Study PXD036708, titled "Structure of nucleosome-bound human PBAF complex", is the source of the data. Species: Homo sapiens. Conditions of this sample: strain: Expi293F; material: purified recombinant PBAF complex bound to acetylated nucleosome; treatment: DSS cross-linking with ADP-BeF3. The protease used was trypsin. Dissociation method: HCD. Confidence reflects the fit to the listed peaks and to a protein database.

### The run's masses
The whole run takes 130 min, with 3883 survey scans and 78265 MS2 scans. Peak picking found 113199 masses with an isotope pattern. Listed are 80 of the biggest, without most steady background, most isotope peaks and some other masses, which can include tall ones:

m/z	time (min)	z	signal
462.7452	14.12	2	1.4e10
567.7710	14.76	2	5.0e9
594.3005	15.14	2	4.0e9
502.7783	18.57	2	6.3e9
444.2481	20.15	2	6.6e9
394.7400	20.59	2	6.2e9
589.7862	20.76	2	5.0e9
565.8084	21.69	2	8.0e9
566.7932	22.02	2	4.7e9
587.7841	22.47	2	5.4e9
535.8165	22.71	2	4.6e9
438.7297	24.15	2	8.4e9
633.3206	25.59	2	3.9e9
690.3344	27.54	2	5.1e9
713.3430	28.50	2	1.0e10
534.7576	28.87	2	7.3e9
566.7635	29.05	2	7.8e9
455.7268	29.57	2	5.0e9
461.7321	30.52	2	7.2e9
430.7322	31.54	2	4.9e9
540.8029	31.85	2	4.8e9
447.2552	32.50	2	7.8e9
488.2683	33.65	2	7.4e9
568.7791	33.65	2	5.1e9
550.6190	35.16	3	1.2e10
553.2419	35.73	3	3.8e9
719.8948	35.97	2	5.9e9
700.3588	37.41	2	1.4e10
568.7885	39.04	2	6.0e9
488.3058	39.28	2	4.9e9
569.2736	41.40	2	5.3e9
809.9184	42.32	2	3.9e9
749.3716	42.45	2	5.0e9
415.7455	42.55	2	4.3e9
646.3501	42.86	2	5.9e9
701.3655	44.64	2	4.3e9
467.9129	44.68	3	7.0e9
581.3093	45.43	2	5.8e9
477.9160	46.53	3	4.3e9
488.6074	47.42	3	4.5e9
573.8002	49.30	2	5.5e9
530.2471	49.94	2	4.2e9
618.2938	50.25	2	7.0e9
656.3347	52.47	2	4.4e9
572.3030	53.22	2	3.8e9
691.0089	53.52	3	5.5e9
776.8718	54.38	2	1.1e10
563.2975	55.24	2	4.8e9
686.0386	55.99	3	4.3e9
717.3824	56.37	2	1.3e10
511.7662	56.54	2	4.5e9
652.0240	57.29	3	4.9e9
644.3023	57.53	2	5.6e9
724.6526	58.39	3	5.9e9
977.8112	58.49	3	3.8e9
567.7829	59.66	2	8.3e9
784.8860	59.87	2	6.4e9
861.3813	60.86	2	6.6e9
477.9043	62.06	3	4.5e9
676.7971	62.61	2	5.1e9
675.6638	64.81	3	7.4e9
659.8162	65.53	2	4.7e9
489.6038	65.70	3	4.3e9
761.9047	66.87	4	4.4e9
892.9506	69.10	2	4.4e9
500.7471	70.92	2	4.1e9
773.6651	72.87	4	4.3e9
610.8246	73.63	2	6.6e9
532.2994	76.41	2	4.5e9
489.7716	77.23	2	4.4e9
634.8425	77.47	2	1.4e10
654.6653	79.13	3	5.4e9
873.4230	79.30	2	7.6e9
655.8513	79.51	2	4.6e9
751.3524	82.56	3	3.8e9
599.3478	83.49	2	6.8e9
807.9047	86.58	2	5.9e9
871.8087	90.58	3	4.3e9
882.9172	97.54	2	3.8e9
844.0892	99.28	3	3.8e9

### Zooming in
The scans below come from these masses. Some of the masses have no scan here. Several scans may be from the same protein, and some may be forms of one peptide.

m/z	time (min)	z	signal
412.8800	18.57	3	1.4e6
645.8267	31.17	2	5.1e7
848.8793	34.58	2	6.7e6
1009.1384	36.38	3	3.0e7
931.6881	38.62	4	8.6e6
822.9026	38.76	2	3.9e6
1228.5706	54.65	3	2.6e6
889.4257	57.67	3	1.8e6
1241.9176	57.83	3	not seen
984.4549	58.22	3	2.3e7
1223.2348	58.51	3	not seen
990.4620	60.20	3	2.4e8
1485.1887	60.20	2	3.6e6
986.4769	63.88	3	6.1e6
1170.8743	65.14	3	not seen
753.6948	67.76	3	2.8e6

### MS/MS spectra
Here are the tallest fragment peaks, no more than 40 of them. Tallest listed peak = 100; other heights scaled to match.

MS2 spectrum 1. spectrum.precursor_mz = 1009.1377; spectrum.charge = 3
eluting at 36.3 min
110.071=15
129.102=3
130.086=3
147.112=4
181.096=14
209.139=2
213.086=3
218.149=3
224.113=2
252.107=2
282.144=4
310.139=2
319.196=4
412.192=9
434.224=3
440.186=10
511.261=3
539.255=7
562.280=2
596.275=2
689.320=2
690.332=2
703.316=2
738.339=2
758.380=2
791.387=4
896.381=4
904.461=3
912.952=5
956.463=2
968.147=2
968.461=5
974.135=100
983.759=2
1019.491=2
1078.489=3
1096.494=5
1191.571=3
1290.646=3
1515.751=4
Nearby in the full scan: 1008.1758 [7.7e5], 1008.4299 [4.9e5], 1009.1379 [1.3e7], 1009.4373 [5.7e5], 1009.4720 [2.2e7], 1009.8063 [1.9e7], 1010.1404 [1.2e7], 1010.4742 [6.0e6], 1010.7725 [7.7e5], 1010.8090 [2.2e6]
Proposed peptides: no peptide assigned

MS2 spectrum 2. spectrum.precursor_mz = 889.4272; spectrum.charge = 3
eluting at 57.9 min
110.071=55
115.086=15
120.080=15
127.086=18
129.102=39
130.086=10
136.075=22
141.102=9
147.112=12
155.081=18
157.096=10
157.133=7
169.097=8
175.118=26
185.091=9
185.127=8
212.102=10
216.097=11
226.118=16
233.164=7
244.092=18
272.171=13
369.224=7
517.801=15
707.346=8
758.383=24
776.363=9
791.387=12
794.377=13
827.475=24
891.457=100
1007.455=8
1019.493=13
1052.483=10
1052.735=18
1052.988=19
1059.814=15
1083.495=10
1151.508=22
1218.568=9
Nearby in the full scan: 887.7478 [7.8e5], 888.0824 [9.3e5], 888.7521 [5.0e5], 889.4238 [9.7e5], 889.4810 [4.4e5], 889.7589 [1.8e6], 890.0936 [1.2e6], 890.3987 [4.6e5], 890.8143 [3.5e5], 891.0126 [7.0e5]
Proposed peptides:
- HVGNGEISPMEPQGTLDITQQDTAK (prob. 90%)
Protein: AT-rich interactive domain-containing protein 2 (ARID2, Q68CP9)
Ion assignments: 110.07 -> imm(H) | 129.10 -> y_1-H2O | 130.09 -> y_1-NH3 | 147.11 -> y_1 | 707.35 -> b_7 | 758.38 -> y_14^2 | 776.36 -> b_8-H2O | 791.39 -> y_7 | 794.38 -> b_8 | 1019.49 -> y_9 | 1052.99 -> b_20^2 | 1151.51 -> b_11

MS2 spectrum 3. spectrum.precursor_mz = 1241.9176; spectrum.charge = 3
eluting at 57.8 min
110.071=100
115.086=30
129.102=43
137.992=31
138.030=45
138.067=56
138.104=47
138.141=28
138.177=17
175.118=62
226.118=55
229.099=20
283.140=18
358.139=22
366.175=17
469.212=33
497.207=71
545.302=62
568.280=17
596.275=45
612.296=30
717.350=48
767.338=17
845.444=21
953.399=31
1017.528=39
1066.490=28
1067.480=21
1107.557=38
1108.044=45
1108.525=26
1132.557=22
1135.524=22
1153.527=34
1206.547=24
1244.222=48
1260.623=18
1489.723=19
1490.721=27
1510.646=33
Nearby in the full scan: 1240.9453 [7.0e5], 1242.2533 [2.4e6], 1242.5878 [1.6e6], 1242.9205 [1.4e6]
Proposed peptides:
- (cam)-TSNHVGNGEISPMEPQGTLDITQQDTAKGDQLER (prob. 30%)
- TSNH(cam)VGNGEISPMEPQGTLDITQQDTAKGDQLER (prob. 10%)
Protein: AT-rich interactive domain-containing protein 2 (ARID2, Q68CP9), if the peptide is right
Ion assignments for the leading candidate: 110.07 -> imm(H) | 175.12 -> y_1 | 226.12 -> internal PQ | 229.10 -> internal PM | 283.14 -> internal PQG | 358.14 -> internal PME | 469.21 -> a_4 | 497.21 -> b_4 | 545.30 -> y_4 | 568.28 -> a_5 | 596.28 -> b_5 | 612.30 -> internal PQGTLD | 717.35 -> y_6 | 767.34 -> b_7 | 845.44 -> y_7 | 953.40 -> b_9 | 1017.53 -> y_9 | 1066.49 -> b_10 | 1107.56 -> y_20^2 | 1132.56 -> y_10 | 1135.52 -> b_11-H2O | 1153.53 -> b_11 | 1260.62 -> y_11 | 1489.72 -> y_13 | 1490.72 -> y_13 M+1 | 1510.65 -> b_14

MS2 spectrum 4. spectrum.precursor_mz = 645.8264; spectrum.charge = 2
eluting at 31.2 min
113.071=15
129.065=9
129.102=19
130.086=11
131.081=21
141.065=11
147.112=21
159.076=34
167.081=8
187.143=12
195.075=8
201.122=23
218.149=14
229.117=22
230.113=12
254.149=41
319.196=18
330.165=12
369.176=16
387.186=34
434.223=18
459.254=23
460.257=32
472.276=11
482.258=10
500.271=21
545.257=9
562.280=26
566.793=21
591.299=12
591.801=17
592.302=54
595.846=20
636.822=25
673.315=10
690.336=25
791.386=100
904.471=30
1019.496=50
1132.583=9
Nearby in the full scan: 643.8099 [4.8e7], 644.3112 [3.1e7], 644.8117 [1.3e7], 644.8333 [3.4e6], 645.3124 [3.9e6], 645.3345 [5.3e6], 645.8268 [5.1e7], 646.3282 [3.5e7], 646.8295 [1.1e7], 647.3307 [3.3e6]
Against scan 2, the neutral mass is about 1375.62 Da lighter. Shared peaks include that scan's y_1, y_7 and y_9.
Proposed peptides:
- GTLDITQQDTAK (prob. 99%)
Protein: AT-rich interactive domain-containing protein 2 (ARID2, Q68CP9)
Ion assignments: 129.10 -> y_1-H2O | 130.09 -> y_1-NH3 | 131.08 -> a_2 | 141.07 -> b_2-H2O | 147.11 -> y_1 | 159.08 -> b_2 | 201.12 -> y_2-NH3 | 218.15 -> y_2 | 229.12 -> internal LD | 230.11 -> internal TQ | 254.15 -> b_3-H2O | 319.20 -> y_3 | 330.17 -> internal TLD | 369.18 -> b_4-H2O | 387.19 -> b_4 | 434.22 -> y_4 | 472.28 -> a_5 | 482.26 -> b_5-H2O | 500.27 -> b_5 | 545.26 -> y_5-NH3 | 562.28 -> y_5 | 566.79 -> y_10^2 | 636.82 -> prec-H2O^2 | 673.32 -> y_6-NH3 | 690.34 -> y_6 | 791.39 -> y_7 | 904.47 -> y_8 | 1019.50 -> y_9 | 1132.58 -> y_10

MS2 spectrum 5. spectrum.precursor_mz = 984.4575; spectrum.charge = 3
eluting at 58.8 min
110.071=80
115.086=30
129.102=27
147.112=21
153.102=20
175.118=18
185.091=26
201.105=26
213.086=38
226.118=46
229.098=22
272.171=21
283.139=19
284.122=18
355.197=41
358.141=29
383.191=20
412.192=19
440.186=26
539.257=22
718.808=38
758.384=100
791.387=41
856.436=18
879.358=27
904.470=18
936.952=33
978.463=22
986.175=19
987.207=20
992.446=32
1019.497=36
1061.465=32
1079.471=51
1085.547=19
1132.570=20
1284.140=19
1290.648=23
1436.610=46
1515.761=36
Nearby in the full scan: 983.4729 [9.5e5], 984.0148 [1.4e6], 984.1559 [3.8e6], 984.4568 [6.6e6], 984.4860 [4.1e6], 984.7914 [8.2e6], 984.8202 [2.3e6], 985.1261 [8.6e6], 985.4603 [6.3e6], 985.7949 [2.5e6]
Proposed peptides:
- TSNHVGN(-nh3)GEISPMEPQGTLDITQQDTAK (prob. 35%)
Protein: AT-rich interactive domain-containing protein 2 (ARID2, Q68CP9), if the peptide is right
Ion assignments: 110.07 -> imm(H) | 129.10 -> y_1-H2O | 147.11 -> y_1 | 185.09 -> internal SP | 201.11 -> internal PM-CO | 226.12 -> internal PQ | 229.10 -> internal PM | 283.14 -> internal PQG | 358.14 -> internal PME | 412.19 -> a_4 | 440.19 -> b_4 | 539.26 -> b_5 | 718.81 -> b_14^2 | 758.38 -> y_14^2 | 791.39 -> y_7 | 879.36 -> b_9 | 904.47 -> y_8 | 936.95 -> y_17^2 | 978.46 -> prec-H2O^3 | 992.45 -> b_10 | 1019.50 -> y_9 | 1061.47 -> b_11-H2O | 1079.47 -> b_11 | 1290.65 -> y_12 | 1436.61 -> b_14 | 1515.76 -> y_14

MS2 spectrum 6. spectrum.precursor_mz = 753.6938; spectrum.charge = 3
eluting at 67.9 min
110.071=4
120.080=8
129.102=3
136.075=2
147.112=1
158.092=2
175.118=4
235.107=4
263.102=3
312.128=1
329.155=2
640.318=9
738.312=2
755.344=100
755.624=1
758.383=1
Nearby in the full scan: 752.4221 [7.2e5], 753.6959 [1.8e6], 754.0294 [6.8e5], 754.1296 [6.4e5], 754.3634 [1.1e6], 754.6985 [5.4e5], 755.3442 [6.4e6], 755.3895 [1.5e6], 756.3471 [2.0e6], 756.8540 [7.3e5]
Proposed peptides:
- GEISPMEPQGTLDITQQDTAK (prob. 45%)
Protein: AT-rich interactive domain-containing protein 2 (ARID2, Q68CP9), if the peptide is right
Ion assignments: 129.10 -> y_1-H2O | 147.11 -> y_1 | 758.38 -> y_14^2

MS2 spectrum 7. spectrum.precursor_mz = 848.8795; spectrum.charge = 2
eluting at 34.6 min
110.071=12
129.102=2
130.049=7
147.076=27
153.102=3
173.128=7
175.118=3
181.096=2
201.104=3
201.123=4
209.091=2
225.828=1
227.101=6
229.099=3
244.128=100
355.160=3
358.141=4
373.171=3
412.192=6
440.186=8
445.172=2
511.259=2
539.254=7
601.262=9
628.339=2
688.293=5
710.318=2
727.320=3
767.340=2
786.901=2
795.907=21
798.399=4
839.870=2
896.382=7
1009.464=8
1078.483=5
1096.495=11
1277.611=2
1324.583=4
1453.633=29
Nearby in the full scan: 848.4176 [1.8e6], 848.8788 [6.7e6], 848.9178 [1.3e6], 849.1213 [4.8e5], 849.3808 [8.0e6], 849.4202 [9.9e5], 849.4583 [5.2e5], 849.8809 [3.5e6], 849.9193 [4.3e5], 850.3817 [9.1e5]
Proposed peptides:
- TSNHVGNGEISPMEPQ (prob. 99%)
Protein: AT-rich interactive domain-containing protein 2 (ARID2, Q68CP9)
Ion assignments: 110.07 -> imm(H) | 130.05 -> y_1-NH3 | 147.08 -> y_1 | 173.13 -> internal IS-CO | 201.10 -> internal PM-CO | 201.12 -> internal IS | 227.10 -> y_2-NH3 | 229.10 -> internal PM | 244.13 -> y_2 | 355.16 -> y_3-H2O | 358.14 -> internal PME | 373.17 -> y_3 | 412.19 -> a_4 | 440.19 -> b_4 | 445.17 -> internal SPME | 511.26 -> a_5 | 539.25 -> b_5 | 601.26 -> y_5 | 688.29 -> y_6 | 710.32 -> b_7 | 727.32 -> b_14^2 | 767.34 -> b_8 | 839.87 -> prec-H2O^2 | 896.38 -> b_9 | 1009.46 -> b_10 | 1078.48 -> b_11-H2O | 1096.50 -> b_11 | 1324.58 -> b_13 | 1453.63 -> b_14

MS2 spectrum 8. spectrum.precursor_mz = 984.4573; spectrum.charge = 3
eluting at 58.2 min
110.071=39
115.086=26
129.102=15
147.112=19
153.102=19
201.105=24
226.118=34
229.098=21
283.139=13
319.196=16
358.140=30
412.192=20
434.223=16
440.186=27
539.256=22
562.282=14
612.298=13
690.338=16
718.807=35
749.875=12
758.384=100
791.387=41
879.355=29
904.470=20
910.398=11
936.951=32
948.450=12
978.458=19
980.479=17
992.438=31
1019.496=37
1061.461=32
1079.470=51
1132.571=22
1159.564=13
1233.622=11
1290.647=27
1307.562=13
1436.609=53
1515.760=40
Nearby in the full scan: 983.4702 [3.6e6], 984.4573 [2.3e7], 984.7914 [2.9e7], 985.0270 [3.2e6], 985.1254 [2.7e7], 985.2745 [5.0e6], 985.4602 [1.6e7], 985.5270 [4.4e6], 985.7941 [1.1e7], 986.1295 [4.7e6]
Against scan 2, the neutral mass is about 285.09 Da heavier. Shared peaks include that scan's y_1, y_7, y_9 and y_14^2. Shifted by that mass: that scan's b_7 to 992.44 (b_10 here), b_8 to 1079.47 (b_11 here), b_11 to 1436.61 (b_14 here).
Proposed peptides:
- TSNHVGN(-nh3)GEISPMEPQGTLDITQQDTAK (prob. 70%)
Protein: AT-rich interactive domain-containing protein 2 (ARID2, Q68CP9), if the peptide is right
Ion assignments: 110.07 -> imm(H) | 129.10 -> y_1-H2O | 147.11 -> y_1 | 201.11 -> internal PM-CO | 226.12 -> internal PQ | 229.10 -> internal PM | 283.14 -> internal PQG | 319.20 -> y_3 | 358.14 -> internal PME | 412.19 -> a_4 | 434.22 -> y_4 | 440.19 -> b_4 | 539.26 -> b_5 | 562.28 -> y_5 | 612.30 -> internal PQGTLD | 690.34 -> y_6 | 718.81 -> b_14^2 | 749.88 -> y_14-NH3^2 | 758.38 -> y_14^2 | 791.39 -> y_7 | 879.36 -> b_9 | 904.47 -> y_8 | 910.40 -> b_18^2 | 936.95 -> y_17^2 | 978.46 -> prec-H2O^3 | 992.44 -> b_10 | 1019.50 -> y_9 | 1061.46 -> b_11-H2O | 1079.47 -> b_11 | 1132.57 -> y_10 | 1233.62 -> y_11 | 1290.65 -> y_12 | 1307.56 -> b_13 | 1436.61 -> b_14 | 1515.76 -> y_14

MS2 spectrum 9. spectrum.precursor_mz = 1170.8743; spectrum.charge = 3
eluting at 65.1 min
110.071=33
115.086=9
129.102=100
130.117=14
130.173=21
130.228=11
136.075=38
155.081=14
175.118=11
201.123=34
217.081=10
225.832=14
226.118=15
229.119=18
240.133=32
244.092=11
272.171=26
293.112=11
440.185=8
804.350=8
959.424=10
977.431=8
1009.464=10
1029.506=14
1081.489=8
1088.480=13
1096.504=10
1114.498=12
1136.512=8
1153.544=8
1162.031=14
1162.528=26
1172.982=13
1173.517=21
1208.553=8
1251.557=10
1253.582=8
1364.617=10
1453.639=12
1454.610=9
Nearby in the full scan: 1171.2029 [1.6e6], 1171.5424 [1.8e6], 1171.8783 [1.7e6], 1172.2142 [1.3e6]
Relative to scan 7, this peptide measures about 1813.86 Da heavier. The peaks in common include scan 7's b_4, b_10, b_11 and b_14.
Proposed peptides:
- TSNHVGNGEISPMEPQGTLDITQQDTAKGDQLE (prob. 60%)
Protein: AT-rich interactive domain-containing protein 2 (ARID2, Q68CP9), if the peptide is right
Ion assignments: 110.07 -> imm(H) | 440.19 -> b_4 | 959.42 -> y_9-NH3 | 1009.46 -> b_10 | 1029.51 -> y_19^2 | 1096.50 -> b_11 | 1453.64 -> b_14

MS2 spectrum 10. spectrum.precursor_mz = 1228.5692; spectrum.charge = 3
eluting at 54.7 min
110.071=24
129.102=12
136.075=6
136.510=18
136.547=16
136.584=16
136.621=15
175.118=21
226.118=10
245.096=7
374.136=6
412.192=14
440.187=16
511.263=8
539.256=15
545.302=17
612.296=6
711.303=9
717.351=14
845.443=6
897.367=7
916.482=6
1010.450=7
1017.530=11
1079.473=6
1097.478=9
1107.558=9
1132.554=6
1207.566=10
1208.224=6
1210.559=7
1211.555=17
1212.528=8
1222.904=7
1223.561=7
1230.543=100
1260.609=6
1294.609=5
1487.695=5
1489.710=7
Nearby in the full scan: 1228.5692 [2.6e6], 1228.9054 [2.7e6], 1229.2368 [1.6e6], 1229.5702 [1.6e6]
Proposed peptides:
- TSNHVGN(deam)GEISPM(ox)EPQGTLDITQQDTAKGDQLER (prob. 85%)
Protein: AT-rich interactive domain-containing protein 2 (ARID2, Q68CP9)
Ion assignments: 110.07 -> imm(H) | 175.12 -> y_1 | 226.12 -> internal PQ | 245.10 -> internal PM(ox) | 374.14 -> internal PM(ox)E | 412.19 -> a_4 | 440.19 -> b_4 | 511.26 -> a_5 | 539.26 -> b_5 | 545.30 -> y_4 | 612.30 -> internal PQGTLD | 711.30 -> b_7 | 717.35 -> y_6 | 845.44 -> y_7 | 897.37 -> b_9 | 916.48 -> y_8 | 1010.45 -> b_10 | 1017.53 -> y_9 | 1079.47 -> b_11-H2O | 1097.48 -> b_11 | 1107.56 -> y_20^2 | 1132.55 -> y_10 | 1222.90 -> prec-NH3^3 | 1260.61 -> y_11 | 1489.71 -> y_13

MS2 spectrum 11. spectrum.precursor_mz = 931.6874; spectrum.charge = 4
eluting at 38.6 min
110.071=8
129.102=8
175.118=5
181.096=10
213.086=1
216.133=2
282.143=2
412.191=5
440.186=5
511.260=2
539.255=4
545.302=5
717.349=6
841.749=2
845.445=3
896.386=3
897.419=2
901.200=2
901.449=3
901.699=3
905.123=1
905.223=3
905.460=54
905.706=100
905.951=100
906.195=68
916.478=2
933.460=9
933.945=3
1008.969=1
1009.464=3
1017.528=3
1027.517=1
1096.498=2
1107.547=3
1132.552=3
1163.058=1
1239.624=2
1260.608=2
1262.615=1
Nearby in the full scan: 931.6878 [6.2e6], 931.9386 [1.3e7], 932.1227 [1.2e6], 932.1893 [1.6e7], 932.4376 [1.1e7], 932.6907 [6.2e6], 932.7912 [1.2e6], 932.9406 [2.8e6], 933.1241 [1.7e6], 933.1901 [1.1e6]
Proposed peptides: no confident match

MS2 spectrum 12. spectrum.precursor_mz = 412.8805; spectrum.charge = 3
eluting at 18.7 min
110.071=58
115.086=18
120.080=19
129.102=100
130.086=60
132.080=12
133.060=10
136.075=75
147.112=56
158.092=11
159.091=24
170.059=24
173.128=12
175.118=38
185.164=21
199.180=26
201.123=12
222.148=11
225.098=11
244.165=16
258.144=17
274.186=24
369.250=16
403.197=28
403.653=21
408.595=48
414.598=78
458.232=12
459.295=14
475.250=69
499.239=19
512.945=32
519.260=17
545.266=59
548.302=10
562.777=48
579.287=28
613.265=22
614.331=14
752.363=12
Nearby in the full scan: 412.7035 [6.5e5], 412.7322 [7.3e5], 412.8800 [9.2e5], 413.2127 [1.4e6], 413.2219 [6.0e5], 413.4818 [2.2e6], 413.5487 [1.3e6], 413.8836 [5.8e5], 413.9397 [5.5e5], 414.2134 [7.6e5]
Proposed peptides:
- VSHSPALSSD(-h2o)VR (prob. 20%)
- VSHSPALSS(-h2o)DVR (prob. 15%)
Protein: AT-rich interactive domain-containing protein 2 (ARID2, Q68CP9), if the peptide is right
Ion assignments for the leading candidate: 110.07 -> imm(H) | 158.09 -> y_1-NH3 | 175.12 -> y_1 | 274.19 -> y_2 | 458.23 -> y_4 | 545.27 -> y_5 | 579.29 -> b_6

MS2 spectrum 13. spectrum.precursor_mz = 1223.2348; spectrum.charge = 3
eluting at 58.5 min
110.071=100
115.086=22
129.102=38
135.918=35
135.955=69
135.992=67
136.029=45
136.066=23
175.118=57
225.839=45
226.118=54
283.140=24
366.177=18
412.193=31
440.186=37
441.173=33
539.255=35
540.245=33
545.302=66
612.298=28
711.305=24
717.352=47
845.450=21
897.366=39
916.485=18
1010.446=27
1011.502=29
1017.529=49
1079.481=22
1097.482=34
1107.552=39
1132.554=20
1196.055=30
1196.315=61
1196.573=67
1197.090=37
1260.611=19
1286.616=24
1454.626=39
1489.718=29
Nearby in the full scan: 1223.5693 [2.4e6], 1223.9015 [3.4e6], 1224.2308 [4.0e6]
Against scan 10, the neutral mass is about 16.00 Da lighter. Recurring here: that scan's y_6, y_7, y_8, y_9, y_10, y_11, y_13 and y_20^2.
Proposed peptides:
- TSNHVGN(deam)GEISPMEPQGTLDITQQDTAKGDQLER (prob. 85%)
Protein: AT-rich interactive domain-containing protein 2 (ARID2, Q68CP9)
Ion assignments: 110.07 -> imm(H) | 175.12 -> y_1 | 226.12 -> internal PQ | 283.14 -> internal PQG | 412.19 -> a_4 | 440.19 -> b_4 | 539.26 -> b_5 | 540.25 -> b_11-H2O^2 | 545.30 -> y_4 | 612.30 -> internal PQGTLD | 711.31 -> b_7 | 717.35 -> y_6 | 845.45 -> y_7 | 897.37 -> b_9 | 916.49 -> y_8 | 1010.45 -> b_10 | 1017.53 -> y_9 | 1079.48 -> b_11-H2O | 1097.48 -> b_11 | 1107.55 -> y_20^2 | 1132.55 -> y_10 | 1260.61 -> y_11 | 1454.63 -> b_14 | 1489.72 -> y_13

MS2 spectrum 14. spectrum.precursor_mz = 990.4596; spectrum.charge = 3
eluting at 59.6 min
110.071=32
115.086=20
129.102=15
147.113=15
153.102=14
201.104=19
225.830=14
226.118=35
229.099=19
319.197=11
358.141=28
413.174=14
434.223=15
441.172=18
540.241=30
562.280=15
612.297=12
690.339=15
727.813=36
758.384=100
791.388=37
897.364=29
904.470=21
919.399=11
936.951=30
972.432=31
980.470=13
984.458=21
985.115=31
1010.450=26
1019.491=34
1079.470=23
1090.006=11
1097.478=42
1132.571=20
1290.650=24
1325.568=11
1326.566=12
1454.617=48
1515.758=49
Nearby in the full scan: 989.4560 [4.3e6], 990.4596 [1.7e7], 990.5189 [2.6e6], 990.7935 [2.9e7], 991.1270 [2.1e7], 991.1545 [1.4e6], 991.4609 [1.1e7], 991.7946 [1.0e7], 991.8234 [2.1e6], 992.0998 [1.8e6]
Relative to scan 13, this peptide measures about 698.33 Da lighter. Shared peaks include scan 13's b_9, b_10, b_11 and b_14. Moved by the same mass, divided by the ion's charge: that scan's y_9 to 319.20 (y_3 here), y_10 to 434.22 (y_4 here), y_11 to 562.28 (y_5 here), y_13 to 791.39 (y_7 here), y_20^2 to 758.38 (y_14^2 here).
Proposed peptides:
- TSN(deam)HVGNGEISPMEPQGTLDITQQDTAK (prob. 95%)
Protein: AT-rich interactive domain-containing protein 2 (ARID2, Q68CP9)
Ion assignments: 110.07 -> imm(H) | 129.10 -> y_1-H2O | 147.11 -> y_1 | 201.10 -> internal PM-CO | 226.12 -> internal PQ | 229.10 -> internal PM | 319.20 -> y_3 | 358.14 -> internal PME | 413.17 -> a_4 | 434.22 -> y_4 | 441.17 -> b_4 | 540.24 -> b_5 | 562.28 -> y_5 | 612.30 -> internal PQGTLD | 690.34 -> y_6 | 727.81 -> b_14^2 | 758.38 -> y_14^2 | 791.39 -> y_7 | 897.36 -> b_9 | 904.47 -> y_8 | 919.40 -> b_18^2 | 936.95 -> y_17^2 | 980.47 -> y_18^2 | 984.46 -> prec-H2O^3 | 1010.45 -> b_10 | 1019.49 -> y_9 | 1079.47 -> b_11-H2O | 1090.01 -> b_21^2 | 1097.48 -> b_11 | 1132.57 -> y_10 | 1290.65 -> y_12 | 1325.57 -> b_13 | 1326.57 -> b_13 M+1 | 1454.62 -> b_14 | 1515.76 -> y_14

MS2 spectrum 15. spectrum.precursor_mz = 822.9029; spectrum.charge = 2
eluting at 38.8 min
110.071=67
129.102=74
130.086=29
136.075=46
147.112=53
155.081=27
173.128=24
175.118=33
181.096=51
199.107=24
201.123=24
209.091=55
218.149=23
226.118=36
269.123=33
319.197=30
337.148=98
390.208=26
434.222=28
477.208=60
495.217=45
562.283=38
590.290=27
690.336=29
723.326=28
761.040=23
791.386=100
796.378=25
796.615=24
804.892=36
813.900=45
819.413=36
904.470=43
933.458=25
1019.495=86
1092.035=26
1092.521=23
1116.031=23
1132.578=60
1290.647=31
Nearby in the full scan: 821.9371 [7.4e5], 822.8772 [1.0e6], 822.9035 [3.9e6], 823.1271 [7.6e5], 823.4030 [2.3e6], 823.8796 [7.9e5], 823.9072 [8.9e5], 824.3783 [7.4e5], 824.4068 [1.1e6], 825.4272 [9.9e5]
Relative to scan 4, the neutral mass is about 354.15 Da heavier. The peaks in common include scan 4's y_3, y_4, y_5, y_6, y_7, y_8, y_9 and y_10.
Proposed peptides:
- EPQGTLDITQQDTAK (prob. 99%)
Protein: AT-rich interactive domain-containing protein 2 (ARID2, Q68CP9)
Ion assignments: 129.10 -> y_1-H2O | 130.09 -> y_1-NH3 | 147.11 -> y_1 | 199.11 -> a_2 | 201.12 -> y_2-NH3 | 209.09 -> b_2-H2O | 218.15 -> y_2 | 226.12 -> internal PQ | 319.20 -> y_3 | 337.15 -> b_3-H2O | 434.22 -> y_4 | 495.22 -> b_5-H2O | 562.28 -> y_5 | 690.34 -> y_6 | 723.33 -> b_7-H2O | 791.39 -> y_7 | 813.90 -> prec-H2O^2 | 904.47 -> y_8 | 1019.50 -> y_9 | 1132.58 -> y_10 | 1290.65 -> y_12

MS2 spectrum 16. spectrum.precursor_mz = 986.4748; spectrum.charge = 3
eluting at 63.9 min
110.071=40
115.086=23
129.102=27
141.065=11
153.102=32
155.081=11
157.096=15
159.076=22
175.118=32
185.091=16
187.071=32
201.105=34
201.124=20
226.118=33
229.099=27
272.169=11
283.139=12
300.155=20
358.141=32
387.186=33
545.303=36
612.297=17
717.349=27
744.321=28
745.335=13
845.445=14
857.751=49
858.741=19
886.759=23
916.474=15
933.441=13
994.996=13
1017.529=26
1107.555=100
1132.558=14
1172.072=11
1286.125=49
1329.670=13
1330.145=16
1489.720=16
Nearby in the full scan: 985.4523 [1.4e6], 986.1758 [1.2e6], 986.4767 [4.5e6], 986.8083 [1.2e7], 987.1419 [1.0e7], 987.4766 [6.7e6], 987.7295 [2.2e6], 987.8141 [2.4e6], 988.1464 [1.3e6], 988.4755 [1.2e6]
Against scan 13, the neutral mass is about 710.28 Da lighter. Shared peaks include scan 13's y_4, y_6, y_7, y_8, y_9, y_10, y_13 and y_20^2.
Proposed peptides:
- GEISPMEPQGTLDITQQDTAKGDQLER (prob. 99%)
Protein: AT-rich interactive domain-containing protein 2 (ARID2, Q68CP9)
Ion assignments: 157.10 -> internal SP-CO | 159.08 -> a_2 | 175.12 -> y_1 | 185.09 -> internal SP | 187.07 -> b_2 | 201.11 -> internal PM-CO | 201.12 -> internal IS | 226.12 -> internal PQ | 229.10 -> internal PM | 283.14 -> internal PQG | 300.16 -> b_3 | 358.14 -> internal PME | 387.19 -> b_4 | 545.30 -> y_4 | 612.30 -> internal PQGTLD | 717.35 -> y_6 | 744.32 -> b_7 | 845.45 -> y_7 | 886.76 -> y_24^3 | 916.47 -> y_8 | 995.00 -> y_18^2 | 1017.53 -> y_9 | 1107.56 -> y_20^2 | 1132.56 -> y_10 | 1172.07 -> y_21^2 | 1286.13 -> y_23^2 | 1489.72 -> y_13

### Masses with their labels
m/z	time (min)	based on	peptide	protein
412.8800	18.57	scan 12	VSHSPALSSD(-h2o)VR (only a guess)	ARID2, if the peptide is right
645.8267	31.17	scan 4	GTLDITQQDTAK	ARID2
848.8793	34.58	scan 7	TSNHVGNGEISPMEPQ	ARID2
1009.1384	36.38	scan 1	unlabelled	-
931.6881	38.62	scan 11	unlabelled	-
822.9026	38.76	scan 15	EPQGTLDITQQDTAK	ARID2
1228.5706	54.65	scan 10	TSNHVGN(deam)GEISPM(ox)EPQGTLDITQQDTAKGDQLER	ARID2
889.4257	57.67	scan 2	HVGNGEISPMEPQGTLDITQQDTAK	ARID2
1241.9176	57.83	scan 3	(cam)-TSNHVGNGEISPMEPQGTLDITQQDTAKGDQLER (only a guess)	ARID2, if the peptide is right
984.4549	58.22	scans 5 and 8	TSNHVGN(-nh3)GEISPMEPQGTLDITQQDTAK (uncertain)	ARID2, if the peptide is right
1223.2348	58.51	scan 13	TSNHVGN(deam)GEISPMEPQGTLDITQQDTAKGDQLER	ARID2
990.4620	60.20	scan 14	TSN(deam)HVGNGEISPMEPQGTLDITQQDTAK	ARID2
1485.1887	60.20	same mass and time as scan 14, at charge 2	TSN(deam)HVGNGEISPMEPQGTLDITQQDTAK	ARID2
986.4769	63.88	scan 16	GEISPMEPQGTLDITQQDTAKGDQLER	ARID2
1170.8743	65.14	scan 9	TSNHVGNGEISPMEPQGTLDITQQDTAKGDQLE (uncertain)	ARID2, if the peptide is right
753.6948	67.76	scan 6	GEISPMEPQGTLDITQQDTAK (only a guess)	ARID2, if the peptide is right

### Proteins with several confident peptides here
- Scans 2, 4, 7, 10, 13, 14, 15 and 16: 7 peptides of AT-rich interactive domain-containing protein 2 (ARID2, Q68CP9). These scans cover residues 1381-1414 of its 1835 residues. Scans 3, 5, 6, 8, 9 and 12 may belong here too.